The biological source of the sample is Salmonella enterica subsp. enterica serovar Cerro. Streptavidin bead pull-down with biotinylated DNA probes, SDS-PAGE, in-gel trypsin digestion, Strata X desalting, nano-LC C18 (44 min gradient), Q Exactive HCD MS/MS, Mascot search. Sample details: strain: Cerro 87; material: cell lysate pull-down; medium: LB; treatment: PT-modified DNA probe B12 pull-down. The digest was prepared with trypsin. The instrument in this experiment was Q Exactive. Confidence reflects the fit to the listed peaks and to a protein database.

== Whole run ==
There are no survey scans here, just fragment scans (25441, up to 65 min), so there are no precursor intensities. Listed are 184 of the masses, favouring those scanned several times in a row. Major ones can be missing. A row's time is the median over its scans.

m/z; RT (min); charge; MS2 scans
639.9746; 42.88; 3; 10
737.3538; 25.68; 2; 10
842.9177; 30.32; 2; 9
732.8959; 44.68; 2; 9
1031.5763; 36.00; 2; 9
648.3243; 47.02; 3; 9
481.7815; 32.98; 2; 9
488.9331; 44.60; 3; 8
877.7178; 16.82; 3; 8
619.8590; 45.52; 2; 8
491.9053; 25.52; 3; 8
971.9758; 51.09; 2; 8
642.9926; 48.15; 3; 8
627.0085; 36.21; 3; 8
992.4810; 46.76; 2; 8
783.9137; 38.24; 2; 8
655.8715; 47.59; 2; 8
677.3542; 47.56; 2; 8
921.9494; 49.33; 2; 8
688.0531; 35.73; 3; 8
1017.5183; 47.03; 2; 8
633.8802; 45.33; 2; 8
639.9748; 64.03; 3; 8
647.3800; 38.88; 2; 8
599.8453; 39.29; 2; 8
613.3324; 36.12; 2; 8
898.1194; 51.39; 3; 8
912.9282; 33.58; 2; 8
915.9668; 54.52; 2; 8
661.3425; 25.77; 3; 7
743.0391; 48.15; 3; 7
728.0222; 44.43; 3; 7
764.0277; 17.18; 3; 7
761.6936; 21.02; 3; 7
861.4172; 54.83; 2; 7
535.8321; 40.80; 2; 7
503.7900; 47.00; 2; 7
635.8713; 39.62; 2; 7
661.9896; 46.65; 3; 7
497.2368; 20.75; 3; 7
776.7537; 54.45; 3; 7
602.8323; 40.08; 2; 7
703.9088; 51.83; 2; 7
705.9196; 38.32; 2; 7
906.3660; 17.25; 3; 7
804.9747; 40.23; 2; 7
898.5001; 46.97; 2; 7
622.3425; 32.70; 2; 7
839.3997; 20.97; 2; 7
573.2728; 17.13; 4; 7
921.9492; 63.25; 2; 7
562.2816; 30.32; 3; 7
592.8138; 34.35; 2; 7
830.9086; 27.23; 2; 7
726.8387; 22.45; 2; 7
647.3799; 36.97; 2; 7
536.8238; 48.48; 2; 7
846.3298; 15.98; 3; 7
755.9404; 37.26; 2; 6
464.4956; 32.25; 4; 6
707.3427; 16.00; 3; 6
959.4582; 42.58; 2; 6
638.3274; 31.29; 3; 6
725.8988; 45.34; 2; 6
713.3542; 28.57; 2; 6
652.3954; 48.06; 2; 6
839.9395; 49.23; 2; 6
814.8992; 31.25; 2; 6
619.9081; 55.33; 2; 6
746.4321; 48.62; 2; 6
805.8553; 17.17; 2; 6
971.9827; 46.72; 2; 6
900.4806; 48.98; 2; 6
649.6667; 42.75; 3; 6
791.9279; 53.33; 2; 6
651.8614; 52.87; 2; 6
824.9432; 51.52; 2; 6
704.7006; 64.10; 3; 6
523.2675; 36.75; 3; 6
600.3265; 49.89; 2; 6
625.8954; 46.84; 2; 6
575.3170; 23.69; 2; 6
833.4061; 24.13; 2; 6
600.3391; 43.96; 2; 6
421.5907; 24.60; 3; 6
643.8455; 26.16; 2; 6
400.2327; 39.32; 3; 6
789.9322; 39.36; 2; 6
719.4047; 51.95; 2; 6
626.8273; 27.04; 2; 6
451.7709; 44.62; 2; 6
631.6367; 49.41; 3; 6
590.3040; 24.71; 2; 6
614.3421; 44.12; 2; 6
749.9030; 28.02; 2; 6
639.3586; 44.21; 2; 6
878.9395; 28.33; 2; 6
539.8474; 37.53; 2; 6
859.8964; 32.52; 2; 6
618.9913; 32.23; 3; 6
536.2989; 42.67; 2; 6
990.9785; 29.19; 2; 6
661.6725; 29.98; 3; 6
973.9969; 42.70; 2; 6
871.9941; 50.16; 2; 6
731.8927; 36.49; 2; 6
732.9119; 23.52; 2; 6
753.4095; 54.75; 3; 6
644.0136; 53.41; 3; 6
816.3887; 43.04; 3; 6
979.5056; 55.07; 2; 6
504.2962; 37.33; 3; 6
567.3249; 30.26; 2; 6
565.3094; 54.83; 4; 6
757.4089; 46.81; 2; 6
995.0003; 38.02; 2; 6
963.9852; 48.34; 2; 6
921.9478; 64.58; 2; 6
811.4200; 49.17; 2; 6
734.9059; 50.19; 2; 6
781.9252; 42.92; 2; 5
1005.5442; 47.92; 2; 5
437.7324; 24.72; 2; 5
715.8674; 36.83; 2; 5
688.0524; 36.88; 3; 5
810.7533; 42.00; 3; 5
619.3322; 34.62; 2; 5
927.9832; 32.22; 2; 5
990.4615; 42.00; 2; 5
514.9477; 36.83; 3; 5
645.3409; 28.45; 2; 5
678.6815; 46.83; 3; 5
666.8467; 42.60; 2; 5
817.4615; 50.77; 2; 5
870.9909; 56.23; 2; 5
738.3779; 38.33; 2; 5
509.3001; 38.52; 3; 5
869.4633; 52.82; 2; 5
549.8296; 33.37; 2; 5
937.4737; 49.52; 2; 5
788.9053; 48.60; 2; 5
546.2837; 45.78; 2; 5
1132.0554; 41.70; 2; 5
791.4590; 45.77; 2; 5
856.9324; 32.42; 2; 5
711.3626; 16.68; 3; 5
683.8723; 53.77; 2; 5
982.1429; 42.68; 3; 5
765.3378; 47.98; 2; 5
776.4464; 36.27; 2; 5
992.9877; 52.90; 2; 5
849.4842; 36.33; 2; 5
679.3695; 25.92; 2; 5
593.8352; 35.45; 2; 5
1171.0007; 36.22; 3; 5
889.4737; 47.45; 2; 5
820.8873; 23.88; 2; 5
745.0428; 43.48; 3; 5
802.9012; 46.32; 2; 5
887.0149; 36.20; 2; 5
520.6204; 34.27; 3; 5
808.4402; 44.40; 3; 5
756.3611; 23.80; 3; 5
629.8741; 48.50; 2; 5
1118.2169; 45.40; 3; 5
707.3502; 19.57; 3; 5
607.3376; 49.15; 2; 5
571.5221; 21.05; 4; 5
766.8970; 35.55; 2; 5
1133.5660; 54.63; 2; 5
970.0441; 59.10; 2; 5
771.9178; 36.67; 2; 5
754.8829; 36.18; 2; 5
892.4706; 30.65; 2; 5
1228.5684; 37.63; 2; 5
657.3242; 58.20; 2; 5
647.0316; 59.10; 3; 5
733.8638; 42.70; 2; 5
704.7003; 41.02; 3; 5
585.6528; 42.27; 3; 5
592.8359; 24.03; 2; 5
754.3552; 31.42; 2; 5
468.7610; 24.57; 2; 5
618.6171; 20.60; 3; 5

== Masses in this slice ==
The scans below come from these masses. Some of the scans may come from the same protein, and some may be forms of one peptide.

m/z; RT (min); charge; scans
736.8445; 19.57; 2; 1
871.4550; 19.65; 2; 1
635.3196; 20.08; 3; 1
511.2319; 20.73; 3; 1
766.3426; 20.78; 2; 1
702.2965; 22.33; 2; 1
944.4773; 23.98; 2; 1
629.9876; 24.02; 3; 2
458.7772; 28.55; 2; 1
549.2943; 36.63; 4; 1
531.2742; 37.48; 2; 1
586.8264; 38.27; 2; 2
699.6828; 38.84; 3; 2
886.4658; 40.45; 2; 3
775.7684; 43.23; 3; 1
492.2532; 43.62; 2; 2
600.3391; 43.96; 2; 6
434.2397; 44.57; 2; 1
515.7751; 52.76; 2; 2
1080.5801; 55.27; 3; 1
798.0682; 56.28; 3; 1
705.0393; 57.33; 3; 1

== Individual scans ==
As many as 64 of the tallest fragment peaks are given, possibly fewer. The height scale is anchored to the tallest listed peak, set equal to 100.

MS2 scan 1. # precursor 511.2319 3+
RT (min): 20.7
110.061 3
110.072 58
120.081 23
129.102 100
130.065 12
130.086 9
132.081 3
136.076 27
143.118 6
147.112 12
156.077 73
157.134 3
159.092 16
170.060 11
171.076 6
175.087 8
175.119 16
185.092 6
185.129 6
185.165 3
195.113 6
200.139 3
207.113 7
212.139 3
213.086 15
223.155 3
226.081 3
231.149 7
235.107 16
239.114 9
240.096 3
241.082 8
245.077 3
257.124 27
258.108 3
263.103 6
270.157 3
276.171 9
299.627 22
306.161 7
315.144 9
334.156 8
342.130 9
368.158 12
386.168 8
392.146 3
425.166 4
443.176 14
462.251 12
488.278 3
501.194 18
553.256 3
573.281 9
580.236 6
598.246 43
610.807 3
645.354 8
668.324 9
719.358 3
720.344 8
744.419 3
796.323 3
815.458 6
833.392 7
Proposed sequence: KFWQENTPDETH (almost certain)
From: Quinone-dependent D-lactate dehydrogenase (dld, A0A2T9Q5N5)
Annotation: y1 at 156.077, y2 at 257.124, y3 at 386.168, y4 at 501.194, y5 at 598.246, y5^2+ at 299.627, b2 at 276.171, b3 at 462.251, b6 at 833.392, y2-18 at 239.114, y3-18 at 368.158, y5-18 at 580.236, b4-17 at 573.281, int PD-28 at 185.092, int PD at 213.086, int QE-18 at 240.096, int DE at 245.077, int QE at 258.108, int FW-28 at 306.161, int WQ at 315.144, int FW at 334.156, int PDE at 342.130, int TPDE at 443.176, H immonium at 110.072, F immonium at 120.081, W immonium at 159.092

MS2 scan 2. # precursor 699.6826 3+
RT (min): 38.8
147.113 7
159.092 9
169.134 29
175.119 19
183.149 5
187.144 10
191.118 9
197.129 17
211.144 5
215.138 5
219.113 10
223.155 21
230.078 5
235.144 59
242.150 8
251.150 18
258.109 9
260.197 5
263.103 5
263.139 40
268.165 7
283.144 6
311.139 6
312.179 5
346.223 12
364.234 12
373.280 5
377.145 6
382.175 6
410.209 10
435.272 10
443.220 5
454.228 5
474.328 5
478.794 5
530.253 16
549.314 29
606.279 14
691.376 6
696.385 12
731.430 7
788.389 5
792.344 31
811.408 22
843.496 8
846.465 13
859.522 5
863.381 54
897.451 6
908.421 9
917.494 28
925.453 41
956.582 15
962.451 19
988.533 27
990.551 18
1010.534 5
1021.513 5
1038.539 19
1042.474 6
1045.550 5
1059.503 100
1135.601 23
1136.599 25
Proposed sequence: HILANFDNLPVAGEYMHR (almost certain)
From: Quinone-dependent D-lactate dehydrogenase (dld, A0A2T9Q5N5)
Annotation: y1 at 175.119, y2 at 312.179, y3 at 443.220, y4 at 606.279, y6 at 792.344, y7 at 863.381, y8 at 962.451, y9 at 1059.503, y9^2+ at 530.253, b2 at 251.150, b3 at 364.234, b4 at 435.272, b5 at 549.314, b6 at 696.385, b7 at 811.408, b8 at 925.453, b9 at 1038.539, b10 at 1135.601, y9-17 at 1042.474, b3-18 at 346.223, b8-17 at 908.421, b8-18^2+ at 454.228, b9-17 at 1021.513, a2 at 223.155, int PV-28 at 169.134, int LP-28 at 183.149, int PV at 197.129, int LP at 211.144, int DN at 230.078, int AGE at 258.109, int FD at 263.103, int PVA at 268.165, int NFD at 377.145, b10 isotope at 1136.599
Another precursor seems to contribute: VYFAADEQTLLK, 2+, precursor 699.37. Ions: y1 at 147.113, y2 at 260.197, b2 at 263.139, y3 at 373.280, b3 at 410.209, y4 at 474.328, y6 at 731.430, y8 at 917.494, y9 at 988.533

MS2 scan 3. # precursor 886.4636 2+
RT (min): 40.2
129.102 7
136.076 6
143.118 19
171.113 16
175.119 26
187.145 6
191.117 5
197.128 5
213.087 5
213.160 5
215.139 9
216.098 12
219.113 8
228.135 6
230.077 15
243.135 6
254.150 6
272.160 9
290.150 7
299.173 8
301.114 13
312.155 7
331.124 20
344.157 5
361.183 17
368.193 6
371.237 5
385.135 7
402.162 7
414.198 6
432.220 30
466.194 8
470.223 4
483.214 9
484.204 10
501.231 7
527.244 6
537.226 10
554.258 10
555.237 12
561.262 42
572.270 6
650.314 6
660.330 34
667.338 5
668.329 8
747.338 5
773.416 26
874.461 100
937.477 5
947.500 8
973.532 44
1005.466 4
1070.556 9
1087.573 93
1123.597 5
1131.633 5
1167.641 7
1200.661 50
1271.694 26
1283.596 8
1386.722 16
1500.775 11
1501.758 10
Proposed sequence: GLTNDALNVTLVEAGER (almost certain)
From: NAD(P)/FAD-dependent oxidoreductase (A6E75_10025, A0A2T9Q6Y3)
Annotation: y1 at 175.119, y3 at 361.183, y4 at 432.220, y5 at 561.262, y6 at 660.330, y7 at 773.416, y8 at 874.461, y9 at 973.532, y10 at 1087.573, y11 at 1200.661, y12 at 1271.694, y13 at 1386.722, y14 at 1500.775, b2 at 171.113, b3 at 272.160, b5 at 501.231, b6 at 572.270, y3-17 at 344.157, y10-17 at 1070.556, b3-18 at 254.150, b4-18 at 368.193, b5-18 at 483.214, b5-17 at 484.204, b6-18 at 554.258, b6-17 at 555.237, b7-18 at 667.338, b7-17 at 668.329, a2 at 143.118, int LT-28 at 187.145, int LT-18 at 197.128, int LV at 213.160, int LT at 215.139, int TN at 216.098, int LN at 228.135, int ND at 230.077, int ALN at 299.173, int NDA at 301.114, int TND at 331.124, int TNDA at 402.162, int NDAL at 414.198

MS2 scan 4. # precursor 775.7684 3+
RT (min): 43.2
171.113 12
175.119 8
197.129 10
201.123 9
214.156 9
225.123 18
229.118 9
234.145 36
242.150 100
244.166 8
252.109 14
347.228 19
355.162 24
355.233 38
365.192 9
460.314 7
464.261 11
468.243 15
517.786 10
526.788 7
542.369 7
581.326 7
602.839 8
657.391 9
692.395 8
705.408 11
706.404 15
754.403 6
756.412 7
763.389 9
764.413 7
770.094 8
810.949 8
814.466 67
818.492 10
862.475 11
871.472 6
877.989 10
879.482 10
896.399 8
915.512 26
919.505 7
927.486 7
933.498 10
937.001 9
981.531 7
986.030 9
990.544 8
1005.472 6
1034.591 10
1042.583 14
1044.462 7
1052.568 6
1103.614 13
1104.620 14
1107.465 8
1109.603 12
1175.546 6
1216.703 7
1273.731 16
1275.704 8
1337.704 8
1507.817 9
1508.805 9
Proposed sequence: LQLVNHLGIDLGHTPEQILSK (almost certain)
From: Quinone-dependent D-lactate dehydrogenase (dld, A0A2T9Q5N5)
Annotation: y2 at 234.145, y3 at 347.228, y4 at 460.314, y7 at 814.466, y8 at 915.512, y9 at 1052.568, y9^2+ at 526.788, y10 at 1109.603, y12 at 1337.704, y14 at 1507.817, y14^2+ at 754.403, y15^2+ at 810.949, y16^2+ at 879.482, y18^2+ at 986.030, y19^2+ at 1042.583, b2 at 242.150, b3 at 355.233, b6 at 705.408, b7 at 818.492, b10 at 1103.614, b11 at 1216.703, b12 at 1273.731, b14^2+ at 756.412, b17^2+ at 933.498, y9-18^2+ at 517.786, y11-18^2+ at 602.839, y17-18^2+ at 927.486, b2-17 at 225.123, b18-17^2+ at 981.531, a2 at 214.156, precursor-17^3+ at 770.094, int LG at 171.113, int LS at 201.123, int ID at 229.118, int NH at 252.109, int PEQ at 355.162, int NHL at 365.192, int LVNH at 464.261, int PEQI at 468.243, int PEQIL at 581.326, b10 isotope at 1104.620

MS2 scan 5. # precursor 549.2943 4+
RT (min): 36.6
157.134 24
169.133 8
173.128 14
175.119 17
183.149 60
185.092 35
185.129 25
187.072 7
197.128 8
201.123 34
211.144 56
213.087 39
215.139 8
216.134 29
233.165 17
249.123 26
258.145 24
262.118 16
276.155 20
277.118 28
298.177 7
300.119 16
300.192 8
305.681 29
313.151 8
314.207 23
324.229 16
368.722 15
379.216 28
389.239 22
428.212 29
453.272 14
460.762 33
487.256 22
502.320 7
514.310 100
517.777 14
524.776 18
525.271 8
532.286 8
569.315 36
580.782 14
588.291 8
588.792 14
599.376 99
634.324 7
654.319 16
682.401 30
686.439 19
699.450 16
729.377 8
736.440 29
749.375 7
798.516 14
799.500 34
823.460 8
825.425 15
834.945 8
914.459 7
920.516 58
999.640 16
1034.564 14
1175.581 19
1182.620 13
Proposed sequence: none found

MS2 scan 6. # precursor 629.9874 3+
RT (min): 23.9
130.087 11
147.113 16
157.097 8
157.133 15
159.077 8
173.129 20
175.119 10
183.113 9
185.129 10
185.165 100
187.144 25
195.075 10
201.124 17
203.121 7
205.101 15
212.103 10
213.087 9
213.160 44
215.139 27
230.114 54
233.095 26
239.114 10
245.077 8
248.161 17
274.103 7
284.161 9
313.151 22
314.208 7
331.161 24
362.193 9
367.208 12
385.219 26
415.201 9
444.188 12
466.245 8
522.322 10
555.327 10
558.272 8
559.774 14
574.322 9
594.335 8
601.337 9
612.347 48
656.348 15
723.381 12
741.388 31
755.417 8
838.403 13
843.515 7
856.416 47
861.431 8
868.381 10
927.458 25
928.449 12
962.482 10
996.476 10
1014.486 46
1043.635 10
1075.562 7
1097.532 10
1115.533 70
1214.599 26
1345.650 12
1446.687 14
Proposed sequence: VLTQTMVTSADEGGLHTK (almost certain)
From: NAD(P)/FAD-dependent oxidoreductase (A6E75_10025, A0A2T9Q6Y3)
Annotation: y1 at 147.113, y2 at 248.161, y3 at 385.219, y5 at 555.327, y6 at 612.347, y7 at 741.388, y8 at 856.416, y9 at 927.458, y10 at 1014.486, y11 at 1115.533, y11^2+ at 558.272, y12 at 1214.599, y13 at 1345.650, y14 at 1446.687, y16^2+ at 838.403, b2 at 213.160, b3 at 314.208, y1-17 at 130.087, y3-18 at 367.208, y6-18 at 594.335, y7-18 at 723.381, y7-18^2+ at 362.193, y10-18 at 996.476, y11-18 at 1097.532, b6-18 at 656.348, b7-18 at 755.417, a2 at 185.165, int SA at 159.077, int VT-28 at 173.129, int VT-18 at 183.113, int LT-28 at 187.144, int VT at 201.124, int TM-28 at 205.101, int TQ-18 at 212.103, int LT at 215.139, int TQ at 230.114, int TM at 233.095, int HT at 239.114, int DE at 245.077, int SAD at 274.103, int TQT-18 at 313.151, int TQT at 331.161

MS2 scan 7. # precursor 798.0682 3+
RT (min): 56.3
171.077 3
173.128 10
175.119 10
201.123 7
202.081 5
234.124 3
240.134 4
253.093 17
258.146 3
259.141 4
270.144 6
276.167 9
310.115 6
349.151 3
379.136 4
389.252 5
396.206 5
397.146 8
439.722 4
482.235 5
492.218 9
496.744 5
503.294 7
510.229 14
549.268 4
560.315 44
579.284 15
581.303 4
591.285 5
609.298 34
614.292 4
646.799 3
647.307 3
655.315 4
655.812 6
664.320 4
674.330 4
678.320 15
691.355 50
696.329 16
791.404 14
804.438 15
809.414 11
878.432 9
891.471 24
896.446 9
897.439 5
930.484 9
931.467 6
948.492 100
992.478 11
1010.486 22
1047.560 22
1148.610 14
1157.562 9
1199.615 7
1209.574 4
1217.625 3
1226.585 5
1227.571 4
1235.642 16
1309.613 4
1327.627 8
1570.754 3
Proposed sequence: DHGSLVSLSNFSTVGSLMGNLTR (almost certain)
From: NAD(P)/FAD-dependent oxidoreductase (A6E75_10025, A0A2T9Q6Y3)
Annotation: y1 at 175.119, y2 at 276.167, y3 at 389.252, y4 at 503.294, y5 at 560.315, y6 at 691.355, y7 at 804.438, y8 at 891.471, y9 at 948.492, y10 at 1047.560, y11 at 1148.610, y12 at 1235.642, b2 at 253.093, b3 at 310.115, b4 at 397.146, b5 at 510.229, b6 at 609.298, b7 at 696.329, b8 at 809.414, b9 at 896.446, b10 at 1010.486, b11 at 1157.562, b11^2+ at 579.284, y2-17 at 259.141, y6-17 at 674.330, y9-18 at 930.484, y9-17 at 931.467, y12-18 at 1217.625, b4-18 at 379.136, b5-18 at 492.218, b6-18 at 591.285, b7-18 at 678.320, b8-18 at 791.404, b8-18^2+ at 396.206, b9-18 at 878.432, b9-18^2+ at 439.722, b10-18 at 992.478, b10-18^2+ at 496.744, b12-18 at 1226.585, b12-17 at 1227.571, b13-18 at 1327.627, b13-18^2+ at 664.320, b16-18 at 1570.754, a5 at 482.235, a6 at 581.303, int SL-28 at 173.128, int SL at 201.123, int SN at 202.081, int GSL-18 at 240.134, int GSL at 258.146, int SNF at 349.151

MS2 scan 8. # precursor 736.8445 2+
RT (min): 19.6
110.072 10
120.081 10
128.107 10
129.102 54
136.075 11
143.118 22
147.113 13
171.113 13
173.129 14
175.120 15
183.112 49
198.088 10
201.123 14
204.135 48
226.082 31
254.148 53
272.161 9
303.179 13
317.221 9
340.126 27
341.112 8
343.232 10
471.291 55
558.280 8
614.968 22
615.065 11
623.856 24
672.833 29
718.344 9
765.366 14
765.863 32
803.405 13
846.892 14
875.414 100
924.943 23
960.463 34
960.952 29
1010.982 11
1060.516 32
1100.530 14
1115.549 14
Proposed sequence: QNDPTNSMNPGIGK (highly likely)
From: Quinone-dependent D-lactate dehydrogenase (dld, A0A2T9Q5N5)
Annotation: y1 at 147.113, y2 at 204.135, y3 at 317.221, y5 at 471.291, y8 at 803.405, y11 at 1115.549, y11^2+ at 558.280, y1-18 at 129.102, b2-17 at 226.082, b3-18 at 340.126, b3-17 at 341.112

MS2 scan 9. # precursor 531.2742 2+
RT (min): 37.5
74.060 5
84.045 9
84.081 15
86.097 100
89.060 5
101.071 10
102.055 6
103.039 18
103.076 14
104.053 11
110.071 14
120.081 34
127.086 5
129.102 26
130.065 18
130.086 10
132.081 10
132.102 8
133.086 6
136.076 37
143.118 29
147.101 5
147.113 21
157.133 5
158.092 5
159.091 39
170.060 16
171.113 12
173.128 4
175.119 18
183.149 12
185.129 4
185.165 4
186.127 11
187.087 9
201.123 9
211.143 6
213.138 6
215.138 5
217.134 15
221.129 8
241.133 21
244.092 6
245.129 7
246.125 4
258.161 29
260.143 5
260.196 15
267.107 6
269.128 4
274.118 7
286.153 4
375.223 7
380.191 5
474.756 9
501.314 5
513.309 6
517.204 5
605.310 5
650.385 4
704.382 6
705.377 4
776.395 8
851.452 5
Proposed sequence: WVSWQDLK (highly likely)
From: Uncharacterized HTH-type transcriptional regulator YfeR (A6E75_04440, A0A2T9QCD6)
Annotation: y1 at 147.113, y2 at 260.196, y3 at 375.223, y6 at 776.395, b2 at 286.153, y1-18 at 129.102, y1-17 at 130.086, y6-17^2+ at 380.191, a2 at 258.161, int SWQD at 517.204, Q-17 immonium at 84.045, K-17 immonium at 84.081, L/I immonium at 86.097, Q immonium at 101.071, W immonium at 159.091

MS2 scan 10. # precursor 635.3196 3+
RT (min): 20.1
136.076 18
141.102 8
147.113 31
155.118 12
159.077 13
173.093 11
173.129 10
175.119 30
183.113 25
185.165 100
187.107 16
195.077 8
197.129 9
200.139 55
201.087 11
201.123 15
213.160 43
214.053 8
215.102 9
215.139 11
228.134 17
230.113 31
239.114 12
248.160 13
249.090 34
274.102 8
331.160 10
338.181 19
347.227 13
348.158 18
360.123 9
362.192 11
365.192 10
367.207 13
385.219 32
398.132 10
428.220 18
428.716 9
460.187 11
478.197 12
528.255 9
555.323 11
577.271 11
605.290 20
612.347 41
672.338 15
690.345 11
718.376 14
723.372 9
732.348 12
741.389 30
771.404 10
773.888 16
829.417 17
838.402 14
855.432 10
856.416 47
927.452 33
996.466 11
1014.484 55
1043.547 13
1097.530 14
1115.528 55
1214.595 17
Relative to scan 6, the neutral mass is about 16.00 Da heavier. Recurring here: that scan's y5, y6, y7, y8, y9, y10, y11 and y12.
Proposed sequence: VLTQTM[+15.9949]VTSADEGGLHTK (almost certain)
From: NAD(P)/FAD-dependent oxidoreductase (A6E75_10025, A0A2T9Q6Y3)
Annotation: y1 at 147.113, y2 at 248.160, y3 at 385.219, y5 at 555.323, y6 at 612.347, y7 at 741.389, y8 at 856.416, y9 at 927.452, y10 at 1014.484, y11 at 1115.528, y12 at 1214.595, b2 at 213.160, b6 at 690.345, y3-18 at 367.207, y7-18 at 723.372, y7-18^2+ at 362.192, y8-18 at 838.402, y10-18 at 996.466, y11-18 at 1097.530, b6-18 at 672.338, b7-18 at 771.404, a2 at 185.165, int SA at 159.077, int VT-28 at 173.129, int VT-18 at 183.113, int LT-18 at 197.129, int VT at 201.123, int LT at 215.139, int GGL at 228.134, int TQ at 230.113, int HT at 239.114, int TM[+15.9949] at 249.090, int SAD at 274.102, int TQT at 331.160, int TM[+15.9949]V at 348.158, int GGLH at 365.192, int TQTM[+15.9949] at 478.197

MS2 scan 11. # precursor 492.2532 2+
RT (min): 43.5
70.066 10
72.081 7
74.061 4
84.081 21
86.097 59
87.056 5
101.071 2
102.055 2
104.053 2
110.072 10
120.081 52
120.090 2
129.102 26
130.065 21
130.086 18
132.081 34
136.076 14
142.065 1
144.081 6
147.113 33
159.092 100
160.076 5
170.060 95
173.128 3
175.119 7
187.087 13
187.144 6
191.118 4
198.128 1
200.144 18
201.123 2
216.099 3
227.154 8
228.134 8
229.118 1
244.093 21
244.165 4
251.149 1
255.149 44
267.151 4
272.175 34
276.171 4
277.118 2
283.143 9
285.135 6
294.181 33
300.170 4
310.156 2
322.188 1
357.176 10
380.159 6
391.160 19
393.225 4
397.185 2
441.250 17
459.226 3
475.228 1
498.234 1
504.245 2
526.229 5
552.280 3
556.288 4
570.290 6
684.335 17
Proposed sequence: WLNEFFK (almost certain)
From: Quinone-dependent D-lactate dehydrogenase (dld, A0A2T9Q5N5)
Annotation: y1 at 147.113, y2 at 294.181, y3 at 441.250, y4 at 570.290, y5 at 684.335, b2 at 300.170, y1-18 at 129.102, y1-17 at 130.086, y2-18 at 276.171, y4-18 at 552.280, b3-17 at 397.185, b4-17 at 526.229, a2 at 272.175, int NE-28 at 216.099, int LN at 228.134, int NE at 244.093, int EF at 277.118, int LNE at 357.176, int NEF at 391.160, int LNEF at 504.245, K-17 immonium at 84.081, L/I immonium at 86.097, N immonium at 87.056, E immonium at 102.055, F immonium at 120.081, W immonium at 159.092

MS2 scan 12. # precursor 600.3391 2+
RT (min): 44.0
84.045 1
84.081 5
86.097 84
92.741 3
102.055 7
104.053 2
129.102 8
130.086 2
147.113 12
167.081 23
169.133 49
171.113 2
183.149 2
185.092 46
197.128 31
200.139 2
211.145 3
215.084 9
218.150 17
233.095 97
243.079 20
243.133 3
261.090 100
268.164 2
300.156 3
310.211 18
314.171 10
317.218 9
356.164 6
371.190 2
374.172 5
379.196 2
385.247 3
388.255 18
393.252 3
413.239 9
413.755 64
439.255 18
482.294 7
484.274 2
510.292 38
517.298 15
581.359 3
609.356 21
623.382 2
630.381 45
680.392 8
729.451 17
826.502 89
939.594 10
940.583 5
Proposed sequence: EMLPVLEAVAK (almost certain)
From: Chaperonin GroEL (groEL, P0A1D3)
Annotation: y1 at 147.113, y2 at 218.150, y3 at 317.218, y4 at 388.255, y5 at 517.298, y6 at 630.381, y7 at 729.451, y8 at 826.502, y8^2+ at 413.755, y9 at 939.594, b2 at 261.090, b3 at 374.172, y1-18 at 129.102, y1-17 at 130.086, y2-18 at 200.139, b2-18 at 243.079, b3-18 at 356.164, a1 at 102.055, a2 at 233.095, int PV-28 at 169.133, int AV at 171.113, int LP-28 at 183.149, int PV at 197.128, int LP at 211.145, int LE at 243.133, int EAV at 300.156, int LPV at 310.211, int LEA at 314.171, int EAVA at 371.190, int VLEA at 413.239, int PVLE at 439.255, int PVLEA at 510.292, int PVLEAV at 609.356, E-18 immonium at 84.045, K-17 immonium at 84.081, L/I immonium at 86.097, M immonium at 104.053

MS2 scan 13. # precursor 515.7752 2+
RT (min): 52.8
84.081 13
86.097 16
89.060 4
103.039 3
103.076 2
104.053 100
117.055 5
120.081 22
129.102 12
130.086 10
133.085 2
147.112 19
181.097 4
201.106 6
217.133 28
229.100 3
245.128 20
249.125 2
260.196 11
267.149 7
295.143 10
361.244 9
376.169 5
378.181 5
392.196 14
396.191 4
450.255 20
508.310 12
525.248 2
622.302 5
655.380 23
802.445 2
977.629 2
Proposed sequence: MPFFFTLK (almost certain)
From: Quinone-dependent D-lactate dehydrogenase (dld, A0A2T9Q5N5)
Annotation: y1 at 147.112, y2 at 260.196, y3 at 361.244, y4 at 508.310, y5 at 655.380, y6 at 802.445, y7^2+ at 450.255, b2 at 229.100, b3 at 376.169, y1-18 at 129.102, y1-17 at 130.086, a2 at 201.106, int PF-28 at 217.133, int PF at 245.128, int FT at 249.125, int FF-28 at 267.149, int FF at 295.143, int FFT-18 at 378.181, int PFF at 392.196, int FFT at 396.191, K-17 immonium at 84.081, L/I immonium at 86.097, M immonium at 104.053, F immonium at 120.081

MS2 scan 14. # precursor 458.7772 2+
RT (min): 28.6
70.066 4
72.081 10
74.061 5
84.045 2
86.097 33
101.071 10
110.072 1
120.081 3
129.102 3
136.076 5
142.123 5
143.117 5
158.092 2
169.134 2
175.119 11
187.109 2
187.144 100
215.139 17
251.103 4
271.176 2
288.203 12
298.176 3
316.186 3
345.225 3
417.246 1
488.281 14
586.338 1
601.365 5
Proposed sequence: TITIAELR (almost certain)
From: NAD(P)/FAD-dependent oxidoreductase (A6E75_10025, A0A2T9Q6Y3)
Annotation: y1 at 175.119, y2 at 288.203, y3 at 417.246, y4 at 488.281, y5 at 601.365, b2 at 215.139, b3 at 316.186, y1-17 at 158.092, y2-17 at 271.176, b3-18 at 298.176, a1 at 74.061, a2 at 187.144, E-18 immonium at 84.045, L/I immonium at 86.097

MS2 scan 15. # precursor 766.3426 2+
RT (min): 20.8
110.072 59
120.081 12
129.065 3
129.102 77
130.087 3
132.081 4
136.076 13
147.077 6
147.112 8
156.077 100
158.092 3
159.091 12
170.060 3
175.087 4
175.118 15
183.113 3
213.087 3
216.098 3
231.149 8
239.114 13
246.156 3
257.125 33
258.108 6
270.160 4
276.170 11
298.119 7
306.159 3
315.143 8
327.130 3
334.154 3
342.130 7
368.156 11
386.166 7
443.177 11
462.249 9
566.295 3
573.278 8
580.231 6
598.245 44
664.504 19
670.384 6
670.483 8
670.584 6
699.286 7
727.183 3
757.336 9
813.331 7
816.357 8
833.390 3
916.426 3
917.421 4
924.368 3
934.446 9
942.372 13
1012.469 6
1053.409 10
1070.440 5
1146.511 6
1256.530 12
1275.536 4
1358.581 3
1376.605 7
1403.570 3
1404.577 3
The same neutral mass as scan 1, in a different charge state and at about the same time. The peaks in common include scan 1's b2, b3, b6, y1, y2, y3 and y5.
Proposed sequence: KFWQENTPDETH (almost certain)
From: Quinone-dependent D-lactate dehydrogenase (dld, A0A2T9Q5N5)
Annotation: y1 at 156.077, y2 at 257.125, y3 at 386.166, y5 at 598.245, y6 at 699.286, y7 at 813.331, y8 at 942.372, y9 at 1070.440, y10 at 1256.530, y11 at 1403.570, b2 at 276.170, b3 at 462.249, b6 at 833.390, b7 at 934.446, b9 at 1146.511, b11 at 1376.605, y2-18 at 239.114, y3-18 at 368.156, y5-18 at 580.231, y8-18 at 924.368, y9-17 at 1053.409, b4-17 at 573.278, b6-17 at 816.357, b7-18 at 916.426, b7-17 at 917.421, b11-18 at 1358.581, precursor-18^2+ at 757.336, int PD at 213.087, int NT at 216.098, int QE at 258.108, int FW-28 at 306.159, int WQ at 315.143, int FW at 334.154, int PDE at 342.130, int TPDE at 443.177, H immonium at 110.072, F immonium at 120.081, W immonium at 159.091, y11 isotope at 1404.577

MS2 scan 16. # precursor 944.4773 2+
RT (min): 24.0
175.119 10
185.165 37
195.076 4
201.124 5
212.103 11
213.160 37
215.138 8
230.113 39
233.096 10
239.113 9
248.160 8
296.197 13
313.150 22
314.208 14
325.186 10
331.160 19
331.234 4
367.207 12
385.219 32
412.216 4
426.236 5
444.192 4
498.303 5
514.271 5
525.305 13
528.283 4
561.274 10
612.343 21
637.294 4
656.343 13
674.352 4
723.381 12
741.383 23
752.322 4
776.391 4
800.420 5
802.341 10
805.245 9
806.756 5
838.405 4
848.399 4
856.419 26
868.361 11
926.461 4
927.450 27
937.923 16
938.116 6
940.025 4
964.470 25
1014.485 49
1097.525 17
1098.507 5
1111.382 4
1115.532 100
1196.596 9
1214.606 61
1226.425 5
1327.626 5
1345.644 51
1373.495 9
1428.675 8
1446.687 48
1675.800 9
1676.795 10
Same neutral mass as scan 6, in a different charge state and at about the same time. The peaks in common include scan 6's y8, y9, y10, y11, y12, y13, y14 and y16^2+.
Proposed sequence: VLTQTMVTSADEGGLHTK (almost certain)
From: NAD(P)/FAD-dependent oxidoreductase (A6E75_10025, A0A2T9Q6Y3)
Annotation: y2 at 248.160, y3 at 385.219, y4 at 498.303, y6 at 612.343, y7 at 741.383, y8 at 856.419, y9 at 927.450, y10 at 1014.485, y11 at 1115.532, y12 at 1214.606, y13 at 1345.644, y14 at 1446.687, y16 at 1675.800, y16^2+ at 838.405, b2 at 213.160, b3 at 314.208, b6 at 674.352, y3-18 at 367.207, y7-18 at 723.381, y11-18 at 1097.525, y11-17 at 1098.507, y12-18 at 1196.596, y13-18 at 1327.626, y14-18 at 1428.675, b3-18 at 296.197, b5-18 at 525.305, b6-18 at 656.343, a2 at 185.165, int VT at 201.124, int TQ-18 at 212.103, int LT at 215.138, int TQ at 230.113, int TM at 233.096, int HT at 239.113, int TQT-18 at 313.150, int TQT at 331.160, y16 isotope at 1676.795

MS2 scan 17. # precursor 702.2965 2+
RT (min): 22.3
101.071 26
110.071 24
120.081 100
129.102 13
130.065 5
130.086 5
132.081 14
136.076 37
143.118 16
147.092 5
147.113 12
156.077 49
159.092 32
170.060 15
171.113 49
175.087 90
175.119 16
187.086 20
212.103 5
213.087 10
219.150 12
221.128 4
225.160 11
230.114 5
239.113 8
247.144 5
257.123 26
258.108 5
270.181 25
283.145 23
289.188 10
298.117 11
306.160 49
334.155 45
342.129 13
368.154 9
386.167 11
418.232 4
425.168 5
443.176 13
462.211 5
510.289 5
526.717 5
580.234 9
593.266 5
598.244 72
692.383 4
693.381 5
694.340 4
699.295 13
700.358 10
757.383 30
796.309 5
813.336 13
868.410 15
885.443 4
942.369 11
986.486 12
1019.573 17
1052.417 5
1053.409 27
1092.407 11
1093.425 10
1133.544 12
Against scan 15, the neutral mass is about 128.09 Da lighter. Recurring here: that scan's y1, y2, y3, y5, y6, y7 and y8. Shifted by that mass: scan 15's b3 to 334.155 (b2 here).
Proposed sequence: FWQENTPDETH (almost certain)
From: Quinone-dependent D-lactate dehydrogenase (dld, A0A2T9Q5N5)
Annotation: y1 at 156.077, y2 at 257.123, y3 at 386.167, y5 at 598.244, y6 at 699.295, y7 at 813.336, y8 at 942.369, b2 at 334.155, b3 at 462.211, y2-18 at 239.113, y3-18 at 368.154, y5-18 at 580.234, y7-17 at 796.309, y9-18 at 1052.417, y9-17 at 1053.409, y9-18^2+ at 526.717, a2 at 306.160, int PD at 213.087, int QE-28 at 230.114, int QE at 258.108, int PDE at 342.129, int TPDE at 443.176, Q immonium at 101.071, H immonium at 110.071, F immonium at 120.081, W immonium at 159.092
Another precursor seems to contribute: VAVFTQGPNAEAAK, 2+, precursor 701.87. Ions: y1 at 147.113, b2 at 171.113, b3 at 270.181, y3 at 289.188, y4 at 418.232, y7 at 700.358, y8 at 757.383, y9 at 885.443, y10 at 986.486

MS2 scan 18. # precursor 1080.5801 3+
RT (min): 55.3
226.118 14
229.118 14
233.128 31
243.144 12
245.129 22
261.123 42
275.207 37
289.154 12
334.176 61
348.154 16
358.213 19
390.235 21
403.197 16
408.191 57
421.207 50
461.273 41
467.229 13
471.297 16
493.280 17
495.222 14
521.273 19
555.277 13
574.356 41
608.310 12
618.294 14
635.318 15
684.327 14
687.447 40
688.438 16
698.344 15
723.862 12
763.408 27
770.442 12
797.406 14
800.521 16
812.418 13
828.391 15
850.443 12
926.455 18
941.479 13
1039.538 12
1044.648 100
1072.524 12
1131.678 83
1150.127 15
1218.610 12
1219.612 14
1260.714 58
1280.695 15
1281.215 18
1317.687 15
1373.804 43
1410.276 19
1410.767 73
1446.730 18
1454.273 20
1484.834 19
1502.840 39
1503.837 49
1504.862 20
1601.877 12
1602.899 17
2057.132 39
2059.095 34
Proposed sequence: GYLSPYFINKPETGAVELESPFILLADKK (almost certain)
From: Chaperonin GroEL (groEL, P0A1D3)
Annotation: y2 at 275.207, y3 at 390.235, y4 at 461.273, y5 at 574.356, y6 at 687.447, y7 at 800.521, y9 at 1044.648, y10 at 1131.678, y11 at 1260.714, y12 at 1373.804, y13 at 1502.840, y19 at 2057.132, y21^2+ at 1150.127, y25^2+ at 1410.276, b3 at 334.176, b4 at 421.207, b7 at 828.391, b8 at 941.479, y13-18 at 1484.834, b4-18 at 403.197, int VE at 229.118, int PY-28 at 233.128, int NK at 243.144, int PF at 245.129, int PY at 261.123, int SPY at 348.154, int PFI at 358.213, int PYF at 408.191, int PFIL at 471.297, int SPYF at 495.222, int PYFI at 521.273, int PETGAV at 555.277, int PYFIN at 635.318, y13 isotope at 1503.837

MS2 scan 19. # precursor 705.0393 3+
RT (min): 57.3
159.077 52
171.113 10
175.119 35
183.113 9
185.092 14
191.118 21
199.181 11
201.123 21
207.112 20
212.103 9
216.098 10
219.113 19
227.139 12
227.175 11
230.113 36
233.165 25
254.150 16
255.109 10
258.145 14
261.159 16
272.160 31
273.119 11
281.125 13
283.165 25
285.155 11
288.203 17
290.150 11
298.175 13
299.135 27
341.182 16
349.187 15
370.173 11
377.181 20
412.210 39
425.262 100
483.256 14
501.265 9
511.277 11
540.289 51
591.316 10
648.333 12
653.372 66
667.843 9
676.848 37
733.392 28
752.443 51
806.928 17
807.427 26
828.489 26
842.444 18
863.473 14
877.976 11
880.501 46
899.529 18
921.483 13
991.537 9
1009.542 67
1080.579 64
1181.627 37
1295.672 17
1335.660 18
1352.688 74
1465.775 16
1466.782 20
Proposed sequence: TGLSAAFLGNTAEQVIDHLR (almost certain)
From: Universal stress protein E (uspE, Q8ZP84)
Annotation: y1 at 175.119, y2 at 288.203, y3 at 425.262, y4 at 540.289, y5 at 653.372, y6 at 752.443, y7 at 880.501, y8 at 1009.542, y9 at 1080.579, y10 at 1181.627, y10^2+ at 591.316, y11 at 1295.672, y12 at 1352.688, y12^2+ at 676.848, y13 at 1465.775, y13^2+ at 733.392, y14^2+ at 806.928, y15^2+ at 842.444, y17^2+ at 921.483, b2 at 159.077, b3 at 272.160, b6 at 501.265, b7 at 648.333, y7-17 at 863.473, y8-18 at 991.537, y12-17 at 1335.660, y12-18^2+ at 667.843, b3-18 at 254.150, b4-18 at 341.182, b6-18 at 483.256, int GL at 171.113, int LS-18 at 183.113, int AF-28 at 191.118, int LS at 201.123, int SAA-18 at 212.103, int NT at 216.098, int AF at 219.113, int SAA at 230.113, int FL-28 at 233.165, int GNT-18 at 255.109, int GLS at 258.145, int FL at 261.159, int GNT at 273.119, int LGN at 285.155, int AAF at 290.150, int SAAF at 377.181, y14^2+ isotope at 807.427, y13 isotope at 1466.782

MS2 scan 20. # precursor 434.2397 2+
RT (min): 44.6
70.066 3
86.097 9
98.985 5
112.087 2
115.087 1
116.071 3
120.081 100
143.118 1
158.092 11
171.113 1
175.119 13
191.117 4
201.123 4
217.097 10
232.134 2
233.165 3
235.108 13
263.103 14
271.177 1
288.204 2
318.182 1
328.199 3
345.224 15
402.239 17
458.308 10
Proposed sequence: FDFLGLR (almost certain)
From: DNA polymerase III subunit alpha (dnaE, P14567)
Annotation: y1 at 175.119, y2 at 288.204, y3 at 345.224, y4 at 458.308, b2 at 263.103, y1-17 at 158.092, y2-17 at 271.177, y3-17 at 328.199, a2 at 235.108, int LG-28 at 143.118, int LG at 171.113, int FLG at 318.182, L/I immonium at 86.097, R-17 immonium at 112.087, F immonium at 120.081

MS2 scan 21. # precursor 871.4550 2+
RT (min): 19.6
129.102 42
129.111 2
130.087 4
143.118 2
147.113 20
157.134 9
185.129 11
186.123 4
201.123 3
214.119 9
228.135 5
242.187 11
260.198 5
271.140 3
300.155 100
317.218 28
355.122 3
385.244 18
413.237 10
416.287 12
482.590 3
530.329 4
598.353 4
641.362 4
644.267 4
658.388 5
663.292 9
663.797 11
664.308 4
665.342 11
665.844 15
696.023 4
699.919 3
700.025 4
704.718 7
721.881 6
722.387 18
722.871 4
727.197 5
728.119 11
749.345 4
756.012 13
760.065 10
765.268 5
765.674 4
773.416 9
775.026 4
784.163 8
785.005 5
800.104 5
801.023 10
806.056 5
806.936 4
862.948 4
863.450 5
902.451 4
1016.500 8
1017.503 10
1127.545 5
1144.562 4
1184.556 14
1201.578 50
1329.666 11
Proposed sequence: IADLKGQNEDQNVGIK (almost certain)
From: Chaperonin GroEL (groEL, P0A1D3)
Annotation: y1 at 147.113, y2 at 260.198, y3 at 317.218, y4 at 416.287, y5 at 530.329, y6 at 658.388, y7 at 773.416, y8 at 902.451, y9 at 1016.500, y10 at 1144.562, y11 at 1201.578, y12 at 1329.666, y12^2+ at 665.342, y13^2+ at 721.881, b2 at 185.129, b3 at 300.155, b4 at 413.237, b6 at 598.353, y1-18 at 129.102, y1-17 at 130.087, y2-18 at 242.187, y6-17 at 641.362, y10-17 at 1127.545, y11-17 at 1184.556, a2 at 157.134, a4 at 385.244, precursor-17^2+ at 862.948, int KG at 186.123, int NV at 214.119, int NVG at 271.140, y12^2+ isotope at 665.844, precursor-17^2+ isotope at 863.450, y9 isotope at 1017.503

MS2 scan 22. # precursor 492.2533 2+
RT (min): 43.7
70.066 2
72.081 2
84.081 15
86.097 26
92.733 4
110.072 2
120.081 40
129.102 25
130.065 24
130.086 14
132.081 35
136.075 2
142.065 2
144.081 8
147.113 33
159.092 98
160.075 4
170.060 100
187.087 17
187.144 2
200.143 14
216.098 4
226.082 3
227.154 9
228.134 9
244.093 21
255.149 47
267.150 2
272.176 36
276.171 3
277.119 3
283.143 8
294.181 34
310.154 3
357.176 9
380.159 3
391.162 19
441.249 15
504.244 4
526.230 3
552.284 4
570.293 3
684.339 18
The same precursor as scan 11 and at about the same time. The peaks in common include scan 11's y1, y2, y3, y4 and y5.
Proposed sequence: WLNEFFK (almost certain)
From: Quinone-dependent D-lactate dehydrogenase (dld, A0A2T9Q5N5)
Annotation: y1 at 147.113, y2 at 294.181, y3 at 441.249, y4 at 570.293, y5 at 684.339, y1-18 at 129.102, y1-17 at 130.086, y2-18 at 276.171, y4-18 at 552.284, b4-17 at 526.230, a2 at 272.176, int NE-28 at 216.098, int NE-18 at 226.082, int LN at 228.134, int NE at 244.093, int EF at 277.119, int LNE at 357.176, int NEF at 391.162, int LNEF at 504.244, K-17 immonium at 84.081, L/I immonium at 86.097, F immonium at 120.081, W immonium at 159.092

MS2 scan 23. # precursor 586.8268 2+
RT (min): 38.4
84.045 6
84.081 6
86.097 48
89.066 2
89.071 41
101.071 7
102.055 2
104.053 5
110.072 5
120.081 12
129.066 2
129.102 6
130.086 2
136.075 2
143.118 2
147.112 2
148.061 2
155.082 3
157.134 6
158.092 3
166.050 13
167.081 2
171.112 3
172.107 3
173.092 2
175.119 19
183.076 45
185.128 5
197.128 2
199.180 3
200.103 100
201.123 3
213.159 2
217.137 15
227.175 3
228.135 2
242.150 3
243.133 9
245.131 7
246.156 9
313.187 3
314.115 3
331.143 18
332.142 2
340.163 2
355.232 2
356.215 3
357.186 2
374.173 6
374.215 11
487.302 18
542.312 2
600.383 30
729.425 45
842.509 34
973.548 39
Proposed sequence: AQMLELLQAR (almost certain)
From: Quinone-dependent D-lactate dehydrogenase (dld, A0A2T9Q5N5)
Annotation: y1 at 175.119, y2 at 246.156, y3 at 374.215, y4 at 487.302, y5 at 600.383, y6 at 729.425, y7 at 842.509, y8 at 973.548, b2 at 200.103, b3 at 331.143, y1-17 at 158.092, y3-17 at 357.186, y6-18^2+ at 356.215, b2-17 at 183.076, b3-17 at 314.115, a2 at 172.107, int LL-28 at 199.180, int ML-28 at 217.137, int LL at 227.175, int LQ at 242.150, int LE at 243.133, int ML at 245.131, int LQA at 313.187, int LLQ at 355.232, int MLE at 374.173, E-18 immonium at 84.045, L/I immonium at 86.097, Q immonium at 101.071, E immonium at 102.055, M immonium at 104.053

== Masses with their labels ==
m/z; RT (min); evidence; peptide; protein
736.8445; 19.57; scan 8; QNDPTNSMNPGIGK; dld
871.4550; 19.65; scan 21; IADLKGQNEDQNVGIK; groEL
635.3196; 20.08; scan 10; VLTQTM[+15.9949]VTSADEGGLHTK; NAD(P)/FAD-dependent oxidoreductase (A0A2T9Q6Y3)
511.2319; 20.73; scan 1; KFWQENTPDETH; dld
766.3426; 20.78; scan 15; KFWQENTPDETH; dld
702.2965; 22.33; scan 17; FWQENTPDETH; dld
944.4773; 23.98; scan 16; VLTQTMVTSADEGGLHTK; NAD(P)/FAD-dependent oxidoreductase (A0A2T9Q6Y3)
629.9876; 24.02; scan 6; VLTQTMVTSADEGGLHTK; NAD(P)/FAD-dependent oxidoreductase (A0A2T9Q6Y3)
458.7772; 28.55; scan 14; TITIAELR; NAD(P)/FAD-dependent oxidoreductase (A0A2T9Q6Y3)
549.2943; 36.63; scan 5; unknown; -
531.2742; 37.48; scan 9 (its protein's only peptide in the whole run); WVSWQDLK; Uncharacterized HTH-type transcriptional regulator YfeR (A0A2T9QCD6) (rests on one peptide)
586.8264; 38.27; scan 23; AQMLELLQAR; dld
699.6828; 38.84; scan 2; HILANFDNLPVAGEYMHR; dld
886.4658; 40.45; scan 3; GLTNDALNVTLVEAGER; NAD(P)/FAD-dependent oxidoreductase (A0A2T9Q6Y3)
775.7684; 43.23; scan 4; LQLVNHLGIDLGHTPEQILSK; dld
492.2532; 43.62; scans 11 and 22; WLNEFFK; dld
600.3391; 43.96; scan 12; EMLPVLEAVAK; groEL
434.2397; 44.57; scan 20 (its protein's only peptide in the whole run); FDFLGLR; dnaE (rests on one peptide)
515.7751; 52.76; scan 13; MPFFFTLK; dld
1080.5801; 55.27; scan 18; GYLSPYFINKPETGAVELESPFILLADKK; groEL
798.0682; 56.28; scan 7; DHGSLVSLSNFSTVGSLMGNLTR; NAD(P)/FAD-dependent oxidoreductase (A0A2T9Q6Y3)
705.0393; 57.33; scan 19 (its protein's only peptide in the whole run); TGLSAAFLGNTAEQVIDHLR; uspE (rests on one peptide)

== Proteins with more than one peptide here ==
- Scans 1, 2, 4, 8, 11, 13, 15, 17, 22 and 23: 8 peptides of Quinone-dependent D-lactate dehydrogenase (dld, A0A2T9Q5N5). These scans cover residues 185-205, 295-312, 337-344, 407-413, 512-521, 547-560 and 565-576 of its 576 residues.
- Scans 3, 6, 7, 10, 14 and 16: 4 peptides of NAD(P)/FAD-dependent oxidoreductase (A6E75_10025, A0A2T9Q6Y3). These scans cover residues 93-100, 203-219, 243-260 and 361-383 of its 434 residues.
- Scans 12, 18 and 21: 3 peptides of Chaperonin GroEL (groEL, P0A1D3). These scans cover residues 198-226, 232-242 and 426-441 of its 548 residues.